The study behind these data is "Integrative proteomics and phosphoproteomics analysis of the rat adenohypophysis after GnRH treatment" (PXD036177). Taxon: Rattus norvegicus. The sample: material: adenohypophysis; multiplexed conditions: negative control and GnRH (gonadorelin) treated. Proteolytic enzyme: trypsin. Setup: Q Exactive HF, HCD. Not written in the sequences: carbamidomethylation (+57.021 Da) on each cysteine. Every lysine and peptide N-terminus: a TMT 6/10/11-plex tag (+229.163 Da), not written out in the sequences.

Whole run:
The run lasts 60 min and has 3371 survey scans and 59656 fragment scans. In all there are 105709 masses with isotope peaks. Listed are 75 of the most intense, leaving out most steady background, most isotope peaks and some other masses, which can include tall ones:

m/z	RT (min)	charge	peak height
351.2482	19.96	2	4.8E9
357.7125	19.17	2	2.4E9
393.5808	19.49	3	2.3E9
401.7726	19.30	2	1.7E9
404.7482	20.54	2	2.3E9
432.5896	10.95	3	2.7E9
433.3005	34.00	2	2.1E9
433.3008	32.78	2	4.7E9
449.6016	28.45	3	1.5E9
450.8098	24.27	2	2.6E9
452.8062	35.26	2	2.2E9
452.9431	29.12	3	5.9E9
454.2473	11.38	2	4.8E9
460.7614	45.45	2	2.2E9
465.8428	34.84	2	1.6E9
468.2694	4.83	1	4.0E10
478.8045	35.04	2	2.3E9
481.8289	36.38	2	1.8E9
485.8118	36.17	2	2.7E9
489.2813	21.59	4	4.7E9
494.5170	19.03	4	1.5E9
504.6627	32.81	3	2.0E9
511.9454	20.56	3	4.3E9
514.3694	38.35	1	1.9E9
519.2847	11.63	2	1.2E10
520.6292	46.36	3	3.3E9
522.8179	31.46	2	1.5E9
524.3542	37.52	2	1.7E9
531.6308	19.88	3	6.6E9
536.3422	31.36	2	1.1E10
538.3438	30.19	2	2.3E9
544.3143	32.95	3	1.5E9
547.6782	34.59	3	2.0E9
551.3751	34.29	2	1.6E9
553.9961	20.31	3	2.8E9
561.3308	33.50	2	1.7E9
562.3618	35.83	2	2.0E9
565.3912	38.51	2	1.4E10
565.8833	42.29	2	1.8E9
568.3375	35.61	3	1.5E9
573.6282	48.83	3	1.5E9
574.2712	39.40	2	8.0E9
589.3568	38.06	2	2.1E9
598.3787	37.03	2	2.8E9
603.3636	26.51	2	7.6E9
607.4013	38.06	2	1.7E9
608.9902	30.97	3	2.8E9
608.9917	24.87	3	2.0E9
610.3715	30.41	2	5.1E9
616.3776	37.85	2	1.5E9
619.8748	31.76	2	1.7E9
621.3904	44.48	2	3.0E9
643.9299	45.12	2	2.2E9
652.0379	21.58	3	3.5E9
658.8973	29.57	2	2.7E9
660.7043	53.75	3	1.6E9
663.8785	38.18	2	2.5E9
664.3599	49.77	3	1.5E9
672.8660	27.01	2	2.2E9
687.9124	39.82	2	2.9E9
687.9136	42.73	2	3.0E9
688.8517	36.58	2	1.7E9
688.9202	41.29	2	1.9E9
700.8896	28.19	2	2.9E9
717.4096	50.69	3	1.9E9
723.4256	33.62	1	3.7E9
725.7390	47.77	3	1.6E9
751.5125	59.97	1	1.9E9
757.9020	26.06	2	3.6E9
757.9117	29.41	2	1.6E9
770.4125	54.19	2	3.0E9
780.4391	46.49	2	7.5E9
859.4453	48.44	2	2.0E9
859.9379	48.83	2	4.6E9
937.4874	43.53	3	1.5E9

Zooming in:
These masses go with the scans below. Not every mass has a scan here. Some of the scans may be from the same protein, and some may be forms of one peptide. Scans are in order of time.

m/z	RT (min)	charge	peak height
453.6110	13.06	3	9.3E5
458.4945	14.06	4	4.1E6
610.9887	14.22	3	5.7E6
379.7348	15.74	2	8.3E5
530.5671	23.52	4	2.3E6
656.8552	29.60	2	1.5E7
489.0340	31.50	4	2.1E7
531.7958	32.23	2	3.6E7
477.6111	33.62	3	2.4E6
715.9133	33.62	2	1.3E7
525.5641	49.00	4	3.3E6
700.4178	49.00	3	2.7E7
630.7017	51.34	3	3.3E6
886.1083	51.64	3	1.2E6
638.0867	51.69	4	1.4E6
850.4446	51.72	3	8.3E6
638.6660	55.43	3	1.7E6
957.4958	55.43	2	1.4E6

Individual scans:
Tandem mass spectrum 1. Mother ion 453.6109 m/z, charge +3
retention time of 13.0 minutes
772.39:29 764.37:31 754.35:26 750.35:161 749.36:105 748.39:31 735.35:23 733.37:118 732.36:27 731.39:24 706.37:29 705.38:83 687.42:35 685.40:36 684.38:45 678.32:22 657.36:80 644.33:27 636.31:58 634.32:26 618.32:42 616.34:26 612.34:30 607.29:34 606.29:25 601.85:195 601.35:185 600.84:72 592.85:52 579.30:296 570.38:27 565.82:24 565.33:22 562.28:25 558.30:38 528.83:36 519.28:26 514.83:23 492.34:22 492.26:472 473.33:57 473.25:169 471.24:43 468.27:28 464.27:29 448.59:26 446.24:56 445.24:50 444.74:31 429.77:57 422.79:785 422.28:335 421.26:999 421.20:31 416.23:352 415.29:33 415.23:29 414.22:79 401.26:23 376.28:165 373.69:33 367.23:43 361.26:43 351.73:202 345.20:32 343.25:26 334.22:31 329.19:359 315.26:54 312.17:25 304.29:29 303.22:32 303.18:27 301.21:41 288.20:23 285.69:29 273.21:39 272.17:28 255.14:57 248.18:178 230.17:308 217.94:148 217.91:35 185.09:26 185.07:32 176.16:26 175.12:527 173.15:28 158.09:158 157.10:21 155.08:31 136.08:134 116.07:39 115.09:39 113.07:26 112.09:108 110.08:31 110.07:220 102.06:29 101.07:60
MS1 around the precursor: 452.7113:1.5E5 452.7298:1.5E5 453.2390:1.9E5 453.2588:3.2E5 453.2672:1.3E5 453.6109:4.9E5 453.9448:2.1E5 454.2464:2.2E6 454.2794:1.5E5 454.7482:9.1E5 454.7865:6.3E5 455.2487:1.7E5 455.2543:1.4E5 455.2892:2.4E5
Peak identities:
| m/z | ion |
|---|---|
| 421.26 | b_4-17^2 |
| 175.12 | y_1 |
| 329.19 | y_6^2 |
| 230.17 | intact tag |
| 351.73 | b_2^2 |
| 158.09 | y_1-17 |
| 112.09 | imm R-17 |
| 657.36 | y_6 |
| 101.07 | imm Q |
| 429.77 | b_4^2 |
| 592.85 | b_7^2 |
| 558.30 | y_5 |
| 528.83 | b_6^2 |
| 772.39 | y_7 |
| 303.18 | y_2 |
| 401.26 | b_3^2 |
Rank 1: KDVGPTQR (confidence 0.98)

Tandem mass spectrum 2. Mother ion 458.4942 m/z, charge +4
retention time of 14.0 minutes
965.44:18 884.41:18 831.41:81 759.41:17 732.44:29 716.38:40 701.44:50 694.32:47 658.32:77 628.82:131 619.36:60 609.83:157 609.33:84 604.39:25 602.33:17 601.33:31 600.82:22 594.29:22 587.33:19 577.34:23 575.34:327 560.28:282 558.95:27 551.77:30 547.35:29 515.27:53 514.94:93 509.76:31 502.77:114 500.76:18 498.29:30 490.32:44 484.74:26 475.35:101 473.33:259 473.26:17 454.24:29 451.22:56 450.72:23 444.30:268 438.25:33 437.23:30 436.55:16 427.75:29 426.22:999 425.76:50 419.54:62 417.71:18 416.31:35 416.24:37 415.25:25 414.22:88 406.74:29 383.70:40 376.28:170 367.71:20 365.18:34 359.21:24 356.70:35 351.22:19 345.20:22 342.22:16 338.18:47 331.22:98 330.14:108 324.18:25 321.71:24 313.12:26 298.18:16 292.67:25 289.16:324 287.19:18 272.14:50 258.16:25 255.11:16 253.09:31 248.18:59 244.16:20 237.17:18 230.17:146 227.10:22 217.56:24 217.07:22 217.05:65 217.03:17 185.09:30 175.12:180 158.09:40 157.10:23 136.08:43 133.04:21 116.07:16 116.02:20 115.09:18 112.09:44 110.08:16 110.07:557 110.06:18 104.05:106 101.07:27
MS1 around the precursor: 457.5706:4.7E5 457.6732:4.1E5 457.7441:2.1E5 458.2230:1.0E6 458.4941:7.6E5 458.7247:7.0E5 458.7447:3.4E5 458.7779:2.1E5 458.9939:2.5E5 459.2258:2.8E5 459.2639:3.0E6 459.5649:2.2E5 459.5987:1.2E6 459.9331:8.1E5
Peak identities:
| m/z | ion |
|---|---|
| 110.07 | imm H |
| 575.34 | b_3 |
| 289.16 | y_2 |
| 560.28 | y_7^2 |
| 444.30 | b_2 |
| 175.12 | y_1 |
| 230.17 | intact tag |
| 628.82 | y_8^2 |
| 502.77 | y_6^2 |
| 104.05 | imm M |
| 331.22 | b_1 |
| 514.94 | b_9^3 |
| 414.22 | b_5^2 |
| 419.54 | y_8^3 |
| 272.14 | y_2-17 |
| 112.09 | imm R-17 |
| 716.38 | DENK internal |
| 158.09 | y_1-17 |
| 356.70 | b_4^2 |
| 416.31 | a_2 |
| 438.25 | y_5^2 |
| 253.09 | HD internal |
| 551.77 | y_7-17^2 |
| 547.35 | a_3 |
| 454.24 | prec-17^4 |
Rank 1: TIMHDENKDNR (confidence 0.99)

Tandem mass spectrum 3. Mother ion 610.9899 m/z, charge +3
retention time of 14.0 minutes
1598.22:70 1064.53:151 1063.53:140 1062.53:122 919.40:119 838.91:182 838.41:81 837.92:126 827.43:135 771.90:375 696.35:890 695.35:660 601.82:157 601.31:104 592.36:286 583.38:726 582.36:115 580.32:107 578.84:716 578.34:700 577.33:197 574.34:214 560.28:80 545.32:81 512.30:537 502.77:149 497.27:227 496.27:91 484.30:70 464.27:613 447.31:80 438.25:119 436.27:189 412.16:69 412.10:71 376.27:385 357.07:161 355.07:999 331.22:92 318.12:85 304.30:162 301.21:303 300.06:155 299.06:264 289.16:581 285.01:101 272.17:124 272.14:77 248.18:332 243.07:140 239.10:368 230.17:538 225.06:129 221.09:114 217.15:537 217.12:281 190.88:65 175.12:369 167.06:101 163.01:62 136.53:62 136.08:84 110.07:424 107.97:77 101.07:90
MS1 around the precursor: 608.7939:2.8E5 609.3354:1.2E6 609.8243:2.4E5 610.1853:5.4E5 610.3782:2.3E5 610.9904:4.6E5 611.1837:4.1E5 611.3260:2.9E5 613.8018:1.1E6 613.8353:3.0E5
The same neutral mass as scan 2, in a different charge state and at about the same time. Shared peaks include scan 2's b_1, y_1, y_2, y_5^2, y_6^2 and y_7^2.
Peak identities:
| m/z | ion |
|---|---|
| 289.16 | y_2 |
| 230.17 | intact tag |
| 110.07 | imm H |
| 771.90 | b_9^2 |
| 175.12 | y_1 |
| 502.77 | y_6^2 |
| 827.43 | b_5 |
| 438.25 | y_5^2 |
| 331.22 | b_1 |
| 560.28 | y_7^2 |
| 272.14 | y_2-17 |
Rank 1: TIMHDENKDNR (confidence 0.90)

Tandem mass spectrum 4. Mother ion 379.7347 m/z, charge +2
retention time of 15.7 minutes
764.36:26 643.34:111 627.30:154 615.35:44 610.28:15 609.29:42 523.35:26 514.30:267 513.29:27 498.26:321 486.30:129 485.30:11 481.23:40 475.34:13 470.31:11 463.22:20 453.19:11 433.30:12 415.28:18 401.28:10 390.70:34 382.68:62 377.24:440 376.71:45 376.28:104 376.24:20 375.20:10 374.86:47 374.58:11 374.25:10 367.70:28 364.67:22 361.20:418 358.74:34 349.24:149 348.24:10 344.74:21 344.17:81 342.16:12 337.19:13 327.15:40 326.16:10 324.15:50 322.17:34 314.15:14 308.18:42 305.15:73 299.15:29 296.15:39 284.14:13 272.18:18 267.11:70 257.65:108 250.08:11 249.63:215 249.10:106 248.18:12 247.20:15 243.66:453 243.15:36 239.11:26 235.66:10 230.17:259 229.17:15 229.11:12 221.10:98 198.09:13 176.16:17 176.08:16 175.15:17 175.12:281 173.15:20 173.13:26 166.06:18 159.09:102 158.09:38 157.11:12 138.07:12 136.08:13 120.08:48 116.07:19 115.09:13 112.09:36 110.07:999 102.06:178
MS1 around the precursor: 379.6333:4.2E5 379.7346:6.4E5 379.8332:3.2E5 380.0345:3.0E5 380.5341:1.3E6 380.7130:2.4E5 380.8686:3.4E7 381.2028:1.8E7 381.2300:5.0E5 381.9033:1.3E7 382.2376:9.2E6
Peak identities: no assignments
Rank 1: unidentified

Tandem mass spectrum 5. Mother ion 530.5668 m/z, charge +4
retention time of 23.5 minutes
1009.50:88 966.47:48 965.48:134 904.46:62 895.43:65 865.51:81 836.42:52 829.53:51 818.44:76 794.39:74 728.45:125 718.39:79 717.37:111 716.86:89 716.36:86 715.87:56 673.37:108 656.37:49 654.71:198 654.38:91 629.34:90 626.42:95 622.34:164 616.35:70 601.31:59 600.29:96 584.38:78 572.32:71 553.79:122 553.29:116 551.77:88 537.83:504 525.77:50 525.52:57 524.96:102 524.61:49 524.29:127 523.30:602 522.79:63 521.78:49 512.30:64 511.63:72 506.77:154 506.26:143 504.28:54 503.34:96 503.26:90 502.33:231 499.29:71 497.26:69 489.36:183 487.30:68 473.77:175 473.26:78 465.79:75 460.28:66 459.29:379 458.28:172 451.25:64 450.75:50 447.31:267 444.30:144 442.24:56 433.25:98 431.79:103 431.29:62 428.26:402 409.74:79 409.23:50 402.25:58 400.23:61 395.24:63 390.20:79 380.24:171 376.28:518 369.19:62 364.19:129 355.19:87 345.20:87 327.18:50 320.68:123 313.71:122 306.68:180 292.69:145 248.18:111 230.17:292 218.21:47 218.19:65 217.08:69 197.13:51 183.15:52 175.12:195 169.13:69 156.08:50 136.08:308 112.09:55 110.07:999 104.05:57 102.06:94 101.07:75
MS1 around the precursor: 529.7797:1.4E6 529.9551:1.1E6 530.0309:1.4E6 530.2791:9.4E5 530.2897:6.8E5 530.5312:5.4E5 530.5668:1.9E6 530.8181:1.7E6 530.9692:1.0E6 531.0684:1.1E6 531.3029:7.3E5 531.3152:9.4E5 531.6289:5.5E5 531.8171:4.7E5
Peak identities:
| m/z | ion |
|---|---|
| 523.30 | b_5^2 |
| 376.28 | y_1 |
| 537.83 | y_5^2 |
| 230.17 | intact tag |
| 458.28 | b_2 |
| 431.79 | y_3^2 |
| 102.06 | imm E |
| 629.34 | b_7^2 |
| 465.79 | b_4^2 |
Rank 1: LDKDDPDKEK (confidence 0.95)

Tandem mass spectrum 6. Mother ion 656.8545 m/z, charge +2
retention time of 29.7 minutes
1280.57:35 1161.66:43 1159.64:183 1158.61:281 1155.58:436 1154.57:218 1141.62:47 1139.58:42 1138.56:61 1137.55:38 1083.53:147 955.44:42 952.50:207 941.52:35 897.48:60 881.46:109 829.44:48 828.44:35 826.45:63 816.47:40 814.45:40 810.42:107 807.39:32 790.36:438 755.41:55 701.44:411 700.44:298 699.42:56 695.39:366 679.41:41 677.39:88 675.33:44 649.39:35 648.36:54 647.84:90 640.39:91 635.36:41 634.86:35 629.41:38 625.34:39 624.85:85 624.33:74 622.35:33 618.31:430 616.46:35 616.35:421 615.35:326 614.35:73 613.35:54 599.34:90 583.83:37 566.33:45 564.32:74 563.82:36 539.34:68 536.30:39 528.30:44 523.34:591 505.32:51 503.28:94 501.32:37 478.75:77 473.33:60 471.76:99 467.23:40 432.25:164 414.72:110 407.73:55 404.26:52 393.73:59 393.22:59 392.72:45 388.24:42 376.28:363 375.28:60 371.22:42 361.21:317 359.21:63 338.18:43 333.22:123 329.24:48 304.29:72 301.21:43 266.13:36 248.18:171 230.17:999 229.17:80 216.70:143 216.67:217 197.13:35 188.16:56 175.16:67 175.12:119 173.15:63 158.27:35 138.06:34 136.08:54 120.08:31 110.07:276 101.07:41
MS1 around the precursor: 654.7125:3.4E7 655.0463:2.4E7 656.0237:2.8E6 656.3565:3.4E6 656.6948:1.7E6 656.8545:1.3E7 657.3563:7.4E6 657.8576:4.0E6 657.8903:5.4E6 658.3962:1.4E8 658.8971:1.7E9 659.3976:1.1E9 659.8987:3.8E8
Peak identities:
| m/z | ion |
|---|---|
| 230.17 | intact tag |
| 523.34 | y_2 |
| 790.36 | b_6 |
| 618.31 | b_4 |
| 695.39 | y_4 |
| 376.28 | y_1 |
| 361.21 | b_1 |
| 952.50 | y_7 |
| 432.25 | b_2 |
| 333.22 | a_1 |
| 881.46 | y_6 |
| 810.42 | y_5 |
| 503.28 | b_3 |
| 647.84 | prec-18^2 |
| 404.26 | a_2 |
| 675.33 | b_5 |
| 120.08 | imm F |
Rank 1: MAADGDFK (confidence 0.99)

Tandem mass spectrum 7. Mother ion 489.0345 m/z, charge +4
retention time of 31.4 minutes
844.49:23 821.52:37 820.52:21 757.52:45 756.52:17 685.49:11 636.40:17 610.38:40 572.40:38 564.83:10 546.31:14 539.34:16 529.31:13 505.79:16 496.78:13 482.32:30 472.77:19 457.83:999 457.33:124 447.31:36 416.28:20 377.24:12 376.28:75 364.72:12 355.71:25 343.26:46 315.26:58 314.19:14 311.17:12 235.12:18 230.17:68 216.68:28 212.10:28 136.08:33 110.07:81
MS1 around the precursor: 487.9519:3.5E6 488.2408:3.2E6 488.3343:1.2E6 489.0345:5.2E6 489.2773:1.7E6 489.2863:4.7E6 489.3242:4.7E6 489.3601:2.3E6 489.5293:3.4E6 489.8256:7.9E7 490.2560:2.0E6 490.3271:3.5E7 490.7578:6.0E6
Peak identities:
| m/z | ion |
|---|---|
| 110.07 | imm H |
| 376.28 | y_1 |
| 230.17 | intact tag |
| 315.26 | a_1 |
| 343.26 | b_1 |
| 610.38 | y_3 |
| 447.31 | y_2 |
| 136.08 | imm Y |
| 355.71 | b_4-18^2 |
| 844.49 | y_5 |
| 505.79 | b_7^2 |
| 546.31 | b_8-18^2 |
| 314.19 | b_3^2 |
| 529.31 | y_7^2 |
| 496.78 | b_7-18^2 |
| 364.72 | b_4^2 |
| 311.17 | PNV internal |
Rank 1: LFHTAPNVPHYAK (confidence 0.99)

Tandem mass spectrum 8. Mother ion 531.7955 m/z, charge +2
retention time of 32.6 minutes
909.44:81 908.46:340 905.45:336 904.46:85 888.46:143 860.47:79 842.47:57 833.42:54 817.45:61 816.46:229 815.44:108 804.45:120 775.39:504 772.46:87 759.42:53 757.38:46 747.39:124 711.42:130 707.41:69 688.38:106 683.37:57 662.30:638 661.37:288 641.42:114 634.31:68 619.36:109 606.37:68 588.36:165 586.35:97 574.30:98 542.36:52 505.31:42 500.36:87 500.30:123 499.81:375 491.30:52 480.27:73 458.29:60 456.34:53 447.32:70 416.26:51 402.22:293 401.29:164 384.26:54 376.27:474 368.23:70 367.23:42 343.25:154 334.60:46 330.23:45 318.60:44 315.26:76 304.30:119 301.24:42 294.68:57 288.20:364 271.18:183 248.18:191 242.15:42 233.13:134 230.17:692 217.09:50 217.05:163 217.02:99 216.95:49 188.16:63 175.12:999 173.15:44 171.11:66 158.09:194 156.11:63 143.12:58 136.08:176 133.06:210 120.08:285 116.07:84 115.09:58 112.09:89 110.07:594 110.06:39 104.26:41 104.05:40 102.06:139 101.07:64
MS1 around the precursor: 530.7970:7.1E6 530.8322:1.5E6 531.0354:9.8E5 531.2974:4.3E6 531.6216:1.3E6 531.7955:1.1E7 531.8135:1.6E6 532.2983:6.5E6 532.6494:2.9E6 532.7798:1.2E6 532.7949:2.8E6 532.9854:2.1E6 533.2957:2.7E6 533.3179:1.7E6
Peak identities: no assignments
Rank 1: no peptide assigned

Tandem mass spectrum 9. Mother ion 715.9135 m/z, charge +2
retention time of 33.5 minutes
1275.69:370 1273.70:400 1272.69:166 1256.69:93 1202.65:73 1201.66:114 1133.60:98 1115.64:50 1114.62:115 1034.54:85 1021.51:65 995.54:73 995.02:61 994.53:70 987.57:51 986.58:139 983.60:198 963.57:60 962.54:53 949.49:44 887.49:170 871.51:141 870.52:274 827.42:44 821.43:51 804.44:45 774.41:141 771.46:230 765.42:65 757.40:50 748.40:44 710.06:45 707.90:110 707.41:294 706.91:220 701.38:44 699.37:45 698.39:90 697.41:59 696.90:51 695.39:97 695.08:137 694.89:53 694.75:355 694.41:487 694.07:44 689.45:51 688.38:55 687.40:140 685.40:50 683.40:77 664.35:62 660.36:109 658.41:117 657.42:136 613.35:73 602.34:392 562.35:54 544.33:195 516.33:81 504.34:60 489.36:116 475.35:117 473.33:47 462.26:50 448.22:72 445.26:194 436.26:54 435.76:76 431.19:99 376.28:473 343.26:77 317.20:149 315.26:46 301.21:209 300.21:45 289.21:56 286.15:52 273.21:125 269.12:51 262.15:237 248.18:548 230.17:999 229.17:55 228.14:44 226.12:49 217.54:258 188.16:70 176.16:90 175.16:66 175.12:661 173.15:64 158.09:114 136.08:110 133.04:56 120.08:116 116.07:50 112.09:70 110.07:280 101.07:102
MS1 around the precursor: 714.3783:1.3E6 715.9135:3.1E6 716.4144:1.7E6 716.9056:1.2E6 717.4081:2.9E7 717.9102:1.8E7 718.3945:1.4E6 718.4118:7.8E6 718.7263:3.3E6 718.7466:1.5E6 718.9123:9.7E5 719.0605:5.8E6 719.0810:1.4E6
Peak identities:
| m/z | ion |
|---|---|
| 230.17 | intact tag |
| 175.12 | y_1 |
| 707.41 | prec-17^2 |
| 870.52 | b_6 |
| 771.46 | b_5 |
| 706.91 | prec-18^2 |
| 983.60 | b_7 |
| 544.33 | b_3 |
| 445.26 | b_2 |
| 887.49 | y_8 |
| 317.20 | b_1 |
| 774.41 | y_7 |
| 986.58 | y_9 |
| 657.42 | b_4 |
| 1114.62 | y_10 |
| 158.09 | y_1-17 |
| 660.36 | y_6 |
| 101.07 | imm Q |
| 431.19 | y_4-17 |
| 1256.69 | b_10 |
| 516.33 | a_3 |
| 448.22 | y_4 |
| 112.09 | imm R-17 |
| 289.21 | a_1 |
| 286.15 | y_2-18 |
Rank 1: SQVINVIGSER (confidence 0.99)

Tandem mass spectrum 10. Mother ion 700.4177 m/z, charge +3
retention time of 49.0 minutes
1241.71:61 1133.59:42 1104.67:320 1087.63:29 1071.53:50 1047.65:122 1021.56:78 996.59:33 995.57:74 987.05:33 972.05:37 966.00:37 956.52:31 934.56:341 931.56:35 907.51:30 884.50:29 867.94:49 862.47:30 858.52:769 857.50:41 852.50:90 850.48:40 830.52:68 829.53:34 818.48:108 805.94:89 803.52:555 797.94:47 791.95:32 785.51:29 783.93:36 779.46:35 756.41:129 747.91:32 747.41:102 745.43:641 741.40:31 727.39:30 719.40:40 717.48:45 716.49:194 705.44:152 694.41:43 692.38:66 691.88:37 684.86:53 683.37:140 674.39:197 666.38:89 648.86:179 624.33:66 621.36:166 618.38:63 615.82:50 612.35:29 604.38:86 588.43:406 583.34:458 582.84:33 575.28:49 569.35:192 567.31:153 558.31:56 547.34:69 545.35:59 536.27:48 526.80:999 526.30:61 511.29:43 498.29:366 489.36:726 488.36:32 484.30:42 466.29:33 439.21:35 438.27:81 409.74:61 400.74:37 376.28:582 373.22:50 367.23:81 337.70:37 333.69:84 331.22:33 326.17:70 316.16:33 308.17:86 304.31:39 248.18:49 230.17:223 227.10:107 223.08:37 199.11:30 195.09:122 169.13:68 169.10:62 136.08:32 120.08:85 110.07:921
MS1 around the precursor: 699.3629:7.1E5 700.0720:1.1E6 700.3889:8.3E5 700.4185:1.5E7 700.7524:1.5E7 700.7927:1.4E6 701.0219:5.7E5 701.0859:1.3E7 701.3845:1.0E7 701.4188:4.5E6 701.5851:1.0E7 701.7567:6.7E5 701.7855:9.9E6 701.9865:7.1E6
Peak identities:
| m/z | ion |
|---|---|
| 526.80 | b_8^2 |
| 110.07 | imm H |
| 858.52 | b_6 |
| 489.36 | y_2 |
| 745.43 | b_5 |
| 376.28 | y_1 |
| 803.52 | y_5 |
| 583.34 | b_9^2 |
| 588.43 | y_3 |
| 498.29 | b_7^2 |
| 934.56 | y_6 |
| 1104.67 | y_8 |
| 230.17 | intact tag |
| 674.39 | b_4 |
| 716.49 | y_4 |
| 648.86 | b_10^2 |
| 621.36 | y_9^2 |
| 683.37 | b_11-18^2 |
| 756.41 | b_12^2 |
| 1047.65 | y_7 |
| 195.09 | HG internal |
| 805.94 | b_13^2 |
| 308.17 | IHG internal |
| 995.57 | b_7 |
| 830.52 | a_6 |
| 692.38 | b_11^2 |
| 545.35 | b_3 |
| 694.41 | prec-18^3 |
| 331.22 | b_1 |
| 1087.63 | y_8-17 |
| 785.51 | y_5-18 |
Rank 1: TTIEAIHGLMSQVIK (confidence 0.99)

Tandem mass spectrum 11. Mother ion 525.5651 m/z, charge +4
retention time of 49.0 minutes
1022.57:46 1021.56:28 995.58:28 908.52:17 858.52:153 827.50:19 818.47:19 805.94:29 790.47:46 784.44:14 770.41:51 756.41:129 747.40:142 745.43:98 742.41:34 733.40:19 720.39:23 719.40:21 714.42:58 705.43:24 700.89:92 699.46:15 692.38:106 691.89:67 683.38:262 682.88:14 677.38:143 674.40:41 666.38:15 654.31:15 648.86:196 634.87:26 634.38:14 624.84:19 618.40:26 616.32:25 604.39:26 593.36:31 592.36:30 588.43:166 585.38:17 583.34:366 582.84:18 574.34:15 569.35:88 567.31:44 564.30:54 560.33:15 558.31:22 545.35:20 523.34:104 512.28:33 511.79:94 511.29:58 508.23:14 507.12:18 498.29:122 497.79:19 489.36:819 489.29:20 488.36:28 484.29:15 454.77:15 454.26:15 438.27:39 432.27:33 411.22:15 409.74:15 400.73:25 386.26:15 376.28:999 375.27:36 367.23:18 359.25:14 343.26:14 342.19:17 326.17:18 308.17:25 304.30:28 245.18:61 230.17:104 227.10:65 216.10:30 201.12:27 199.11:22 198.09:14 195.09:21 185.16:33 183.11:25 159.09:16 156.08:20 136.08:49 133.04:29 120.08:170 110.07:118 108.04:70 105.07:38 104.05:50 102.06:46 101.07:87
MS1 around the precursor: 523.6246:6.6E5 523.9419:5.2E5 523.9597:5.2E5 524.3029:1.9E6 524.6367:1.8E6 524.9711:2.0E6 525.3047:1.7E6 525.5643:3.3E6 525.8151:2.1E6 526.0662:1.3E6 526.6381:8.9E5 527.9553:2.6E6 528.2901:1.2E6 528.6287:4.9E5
Same neutral mass as scan 10, in a different charge state and at about the same time. Recurring here: that scan's b_9^2, b_10^2, b_11^2, b_12^2, b_13^2, y_1, y_2 and y_3.
Peak identities:
| m/z | ion |
|---|---|
| 376.28 | y_1 |
| 489.36 | y_2 |
| 583.34 | b_9^2 |
| 683.38 | b_11-18^2 |
| 648.86 | b_10^2 |
| 588.43 | y_3 |
| 858.52 | b_6 |
| 747.40 | b_12-18^2 |
| 756.41 | b_12^2 |
| 498.29 | b_7^2 |
| 110.07 | imm H |
| 692.38 | b_11^2 |
| 230.17 | intact tag |
| 745.43 | b_5 |
| 101.07 | imm Q |
| 245.18 | y_2^2 |
| 104.05 | imm M |
| 102.06 | imm E |
| 674.40 | b_4 |
| 432.27 | b_2 |
| 216.10 | SQ internal |
| 805.94 | b_13^2 |
| 995.58 | b_7 |
| 308.17 | IHG internal |
| 195.09 | HG internal |
| 489.29 | b_7-18^2 |
| 545.35 | b_3 |
| 699.46 | y_4-17 |
| 574.34 | b_9-18^2 |
| 198.09 | SQ-18 internal |
| 359.25 | y_1-17 |
Rank 1: TTIEAIHGLMSQVIK (confidence 0.99)

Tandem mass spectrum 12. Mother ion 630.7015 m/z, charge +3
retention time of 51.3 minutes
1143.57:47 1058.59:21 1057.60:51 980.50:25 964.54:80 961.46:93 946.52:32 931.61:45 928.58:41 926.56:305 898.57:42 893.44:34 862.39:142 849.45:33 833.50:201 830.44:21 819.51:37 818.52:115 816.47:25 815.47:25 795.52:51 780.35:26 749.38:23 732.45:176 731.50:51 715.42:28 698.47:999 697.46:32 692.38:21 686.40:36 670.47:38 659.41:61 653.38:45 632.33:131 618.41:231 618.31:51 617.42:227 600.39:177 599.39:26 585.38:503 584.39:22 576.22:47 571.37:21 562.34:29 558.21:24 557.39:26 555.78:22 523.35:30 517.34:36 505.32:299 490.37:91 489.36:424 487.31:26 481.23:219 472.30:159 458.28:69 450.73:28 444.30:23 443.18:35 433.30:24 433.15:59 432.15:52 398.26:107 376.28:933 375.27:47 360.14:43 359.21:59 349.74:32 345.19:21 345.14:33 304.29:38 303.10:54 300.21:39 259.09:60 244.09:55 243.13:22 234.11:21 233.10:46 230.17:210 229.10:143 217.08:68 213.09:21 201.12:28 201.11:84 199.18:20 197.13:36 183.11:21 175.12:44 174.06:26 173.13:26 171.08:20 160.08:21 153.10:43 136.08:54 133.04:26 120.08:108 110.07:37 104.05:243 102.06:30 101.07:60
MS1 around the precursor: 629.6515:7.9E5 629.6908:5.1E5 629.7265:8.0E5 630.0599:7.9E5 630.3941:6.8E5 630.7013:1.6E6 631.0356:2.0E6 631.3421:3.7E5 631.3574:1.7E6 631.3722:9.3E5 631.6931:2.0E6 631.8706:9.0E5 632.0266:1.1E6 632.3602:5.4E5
Peak identities:
| m/z | ion |
|---|---|
| 698.47 | b_4 |
| 376.28 | y_1 |
| 585.38 | b_3 |
| 489.36 | y_2 |
| 926.56 | b_6 |
| 104.05 | imm M |
| 617.42 | y_3 |
| 230.17 | intact tag |
| 833.50 | y_5 |
| 600.39 | y_3-17 |
| 732.45 | y_4 |
| 472.30 | b_2 |
| 229.10 | PM internal |
| 201.11 | PM-28 internal |
| 964.54 | y_6 |
| 217.08 | TD internal |
| 101.07 | imm Q |
| 359.21 | b_1 |
| 244.09 | DQ internal |
| 1057.60 | b_7 |
| 795.52 | b_5 |
| 576.22 | PMMTD internal |
| 233.10 | MT internal |
| 360.14 | PMM internal |
| 898.57 | a_6 |
| 670.47 | a_4 |
| 345.14 | TDQ internal |
| 946.52 | y_6-18 |
| 102.06 | imm E |
| 715.42 | y_4-17 |
| 557.39 | a_3 |
| 816.47 | y_5-17 |
| 444.30 | a_2 |
Rank 1: EILLPMMTDQLK (confidence 0.99)

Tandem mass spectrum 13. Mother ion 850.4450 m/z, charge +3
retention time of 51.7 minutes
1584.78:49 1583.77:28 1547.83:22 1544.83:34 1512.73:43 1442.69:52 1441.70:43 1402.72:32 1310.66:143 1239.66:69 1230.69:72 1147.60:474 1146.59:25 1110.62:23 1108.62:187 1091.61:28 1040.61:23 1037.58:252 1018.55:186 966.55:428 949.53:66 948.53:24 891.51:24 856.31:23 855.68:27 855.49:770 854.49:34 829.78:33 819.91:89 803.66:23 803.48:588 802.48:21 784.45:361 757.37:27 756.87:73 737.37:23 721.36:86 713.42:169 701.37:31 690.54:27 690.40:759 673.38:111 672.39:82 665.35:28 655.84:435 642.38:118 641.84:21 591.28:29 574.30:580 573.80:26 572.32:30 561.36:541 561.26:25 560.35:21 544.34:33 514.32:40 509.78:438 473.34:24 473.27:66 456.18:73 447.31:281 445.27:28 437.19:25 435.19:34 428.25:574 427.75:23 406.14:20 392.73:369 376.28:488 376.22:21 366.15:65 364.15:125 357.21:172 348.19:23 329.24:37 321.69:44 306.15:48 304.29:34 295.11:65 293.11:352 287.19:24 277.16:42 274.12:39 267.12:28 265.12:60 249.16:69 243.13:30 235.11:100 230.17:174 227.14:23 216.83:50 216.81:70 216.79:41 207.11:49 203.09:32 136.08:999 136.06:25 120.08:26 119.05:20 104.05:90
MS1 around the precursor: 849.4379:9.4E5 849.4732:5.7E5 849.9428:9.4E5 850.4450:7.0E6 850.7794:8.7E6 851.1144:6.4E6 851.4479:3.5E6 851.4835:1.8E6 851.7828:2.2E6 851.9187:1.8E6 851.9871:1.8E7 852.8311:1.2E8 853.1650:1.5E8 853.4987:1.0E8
Peak identities:
| m/z | ion |
|---|---|
| 136.08 | imm Y |
| 855.49 | b_7 |
| 690.40 | y_4 |
| 803.48 | y_5 |
| 561.36 | y_3 |
| 376.28 | y_1 |
| 1147.60 | b_9 |
| 966.55 | y_6 |
| 784.45 | b_6 |
| 293.11 | YE internal |
| 447.31 | y_2 |
| 1037.58 | y_7 |
| 1108.62 | y_8 |
| 1018.55 | b_8 |
| 230.17 | intact tag |
| 713.42 | b_5 |
| 1310.66 | b_10 |
| 364.15 | AYE internal |
| 642.38 | b_4 |
| 235.11 | AY internal |
| 104.05 | imm M |
| 672.39 | y_4-18 |
| 456.18 | YEY internal |
| 249.16 | YI-28 internal |
| 1239.66 | y_9 |
| 949.53 | y_6-17 |
| 366.15 | YMA internal |
| 295.11 | YM internal |
| 265.12 | YE-28 internal |
| 1442.69 | b_11 13C |
| 207.11 | AY-28 internal |
| 1584.78 | b_13 13C |
| 306.15 | AAY internal |
| 1512.73 | b_12 |
| 1441.70 | b_11 |
| 277.16 | YI internal |
| 514.32 | b_3 |
| 274.12 | MAA internal |
| 329.24 | b_1 |
| 435.19 | AAYE internal |
| 203.09 | MA internal |
| 1402.72 | y_10 |
| 243.13 | IE internal |
| 267.12 | YM-28 internal |
| 1583.77 | b_13 |
| 437.19 | YMAA internal |
| 348.19 | AYI internal |
Rank 1: VNAQAAAYEYMAAYIENAK (confidence 0.99)

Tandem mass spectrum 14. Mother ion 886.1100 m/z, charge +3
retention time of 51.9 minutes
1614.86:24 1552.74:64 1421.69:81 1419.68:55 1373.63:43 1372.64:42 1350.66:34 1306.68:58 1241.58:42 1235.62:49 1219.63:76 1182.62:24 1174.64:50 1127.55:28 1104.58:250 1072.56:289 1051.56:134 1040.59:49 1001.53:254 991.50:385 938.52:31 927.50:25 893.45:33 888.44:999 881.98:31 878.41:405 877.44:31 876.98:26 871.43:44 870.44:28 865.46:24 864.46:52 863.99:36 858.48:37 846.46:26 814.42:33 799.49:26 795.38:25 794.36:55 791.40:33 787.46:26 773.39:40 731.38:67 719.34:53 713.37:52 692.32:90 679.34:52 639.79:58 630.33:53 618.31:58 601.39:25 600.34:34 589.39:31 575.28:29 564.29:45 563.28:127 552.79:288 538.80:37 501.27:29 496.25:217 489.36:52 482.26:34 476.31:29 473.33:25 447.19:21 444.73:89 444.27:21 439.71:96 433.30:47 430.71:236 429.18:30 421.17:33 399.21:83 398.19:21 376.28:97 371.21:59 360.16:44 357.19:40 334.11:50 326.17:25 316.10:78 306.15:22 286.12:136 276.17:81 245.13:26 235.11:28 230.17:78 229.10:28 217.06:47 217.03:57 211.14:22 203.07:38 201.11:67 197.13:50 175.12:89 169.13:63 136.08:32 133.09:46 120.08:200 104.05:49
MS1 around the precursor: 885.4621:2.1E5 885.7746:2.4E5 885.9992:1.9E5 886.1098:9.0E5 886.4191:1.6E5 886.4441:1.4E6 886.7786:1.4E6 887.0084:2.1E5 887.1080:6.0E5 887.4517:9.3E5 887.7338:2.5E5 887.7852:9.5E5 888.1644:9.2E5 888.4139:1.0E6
Peak identities:
| m/z | ion |
|---|---|
| 888.44 | y_8 |
| 878.41 | b_6 |
| 991.50 | b_7 |
| 1072.56 | y_10 |
| 1001.53 | y_9 |
| 1104.58 | b_8 |
| 120.08 | imm F |
| 563.28 | y_5 |
| 692.32 | y_6 |
| 444.73 | y_8^2 |
| 175.12 | y_1 |
| 1421.69 | y_13 |
| 276.17 | y_2 |
| 230.17 | intact tag |
| 316.10 | MDS-18 internal |
| 1219.63 | y_11 |
| 731.38 | b_5 |
| 1552.74 | y_14 |
| 169.13 | PV-28 internal |
| 1419.68 | b_11-18 |
| 630.33 | b_4 |
| 713.37 | b_5-18 |
| 334.11 | MDS internal |
| 197.13 | PV internal |
| 1235.62 | b_9 |
| 104.05 | imm M |
| 1040.59 | b_8-64 |
| 360.16 | IMD internal |
| 203.07 | DS internal |
| 1350.66 | b_10 |
| 421.17 | DSFA internal |
| 235.11 | SF internal |
| 245.13 | IM internal |
| 326.17 | PVE internal |
| 927.50 | b_7-64 |
| 306.15 | SFA internal |
| 211.14 | LP internal |
| 447.19 | IMDS internal |
| 444.27 | b_2 |
Rank 1: VDGETM[+15.9949]IIMDSFALPVEGTETR (confidence 0.99)

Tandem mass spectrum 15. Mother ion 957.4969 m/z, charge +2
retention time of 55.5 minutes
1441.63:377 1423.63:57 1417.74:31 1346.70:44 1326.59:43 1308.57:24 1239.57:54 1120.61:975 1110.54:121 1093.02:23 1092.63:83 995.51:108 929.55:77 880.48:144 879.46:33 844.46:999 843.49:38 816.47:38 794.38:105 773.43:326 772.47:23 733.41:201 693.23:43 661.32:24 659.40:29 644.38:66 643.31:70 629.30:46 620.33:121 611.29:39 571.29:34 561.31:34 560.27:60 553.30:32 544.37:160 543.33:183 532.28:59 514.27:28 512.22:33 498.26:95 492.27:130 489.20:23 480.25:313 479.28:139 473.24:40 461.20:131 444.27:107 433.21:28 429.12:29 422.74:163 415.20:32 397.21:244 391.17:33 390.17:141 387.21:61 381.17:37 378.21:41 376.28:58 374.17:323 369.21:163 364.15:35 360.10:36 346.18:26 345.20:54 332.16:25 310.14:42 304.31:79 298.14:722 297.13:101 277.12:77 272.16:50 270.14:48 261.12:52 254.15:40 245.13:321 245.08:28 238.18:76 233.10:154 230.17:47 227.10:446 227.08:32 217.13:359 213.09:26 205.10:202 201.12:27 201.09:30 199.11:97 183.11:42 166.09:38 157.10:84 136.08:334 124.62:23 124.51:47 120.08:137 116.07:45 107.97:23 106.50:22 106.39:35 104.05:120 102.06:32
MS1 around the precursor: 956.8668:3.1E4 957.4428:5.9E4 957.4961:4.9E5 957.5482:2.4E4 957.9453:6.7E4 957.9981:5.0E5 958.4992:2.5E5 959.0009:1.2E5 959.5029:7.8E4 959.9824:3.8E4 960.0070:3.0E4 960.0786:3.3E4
Peak identities:
| m/z | ion |
|---|---|
| 844.46 | b_6 |
| 1120.61 | b_8 |
| 298.14 | PEA internal |
| 136.08 | imm Y |
| 773.43 | b_5 |
| 397.21 | PEAV internal |
| 543.33 | b_3 |
| 390.17 | YPE internal |
| 120.08 | imm F |
| 461.20 | YPEA internal |
| 104.05 | imm M |
| 444.27 | b_2 |
| 794.38 | y_7 |
| 297.13 | y_2 |
| 498.26 | PEAVT internal |
| 644.38 | b_4 |
| 345.20 | b_1 |
| 272.16 | AVT internal |
| 230.17 | intact tag |
| 629.30 | PEAVTM internal |
| 1346.70 | b_10 |
| 254.15 | AVT-18 internal |
| 816.47 | a_6 |
| 166.09 | y_1 |
| 102.06 | imm E |
| 1417.74 | b_11 |
Rank 1: DVVTEAIYPEAVTMF (confidence 0.99)

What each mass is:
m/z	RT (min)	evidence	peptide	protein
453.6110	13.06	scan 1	KDVGPTQR	Dock1
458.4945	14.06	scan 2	TIMHDENKDNR	Dock1
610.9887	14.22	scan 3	TIMHDENKDNR	Dock1
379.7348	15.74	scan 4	no label	-
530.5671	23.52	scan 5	LDKDDPDKEK	Dock1
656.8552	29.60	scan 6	MAADGDFK	Lgals1
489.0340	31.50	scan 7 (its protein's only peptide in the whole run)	LFHTAPNVPHYAK	Metap1 (rests on one peptide)
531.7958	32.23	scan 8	no label	-
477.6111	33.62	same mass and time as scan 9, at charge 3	SQVINVIGSER	Dock1
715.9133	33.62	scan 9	SQVINVIGSER	Dock1
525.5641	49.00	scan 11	TTIEAIHGLMSQVIK	Cops5
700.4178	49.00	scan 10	TTIEAIHGLMSQVIK	Cops5
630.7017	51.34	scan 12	EILLPMMTDQLK	Dock1
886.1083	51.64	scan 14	VDGETM[+15.9949]IIMDSFALPVEGTETR	Cops5
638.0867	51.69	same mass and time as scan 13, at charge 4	VNAQAAAYEYMAAYIENAK	Cops5
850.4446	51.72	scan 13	VNAQAAAYEYMAAYIENAK	Cops5
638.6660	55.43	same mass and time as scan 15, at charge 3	DVVTEAIYPEAVTMF	Ppp2r5d
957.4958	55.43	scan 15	DVVTEAIYPEAVTMF	Ppp2r5d

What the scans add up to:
- Scans 1, 2, 3, 5, 9 and 12: 5 peptides of Dedicator of cyto-kinesis 1 (Dock1, A0ABK0LYE1). These scans cover residues 878-889, 915-922, 1207-1217, 1706-1715 and 1764-1774 of its 1885 residues.
- Scans 10, 11, 13 and 14: 3 peptides of COP9 signalosome complex subunit 5 (Cops5, F7EUU4). These scans cover residues 140-180 and 365-379 of its 389 residues.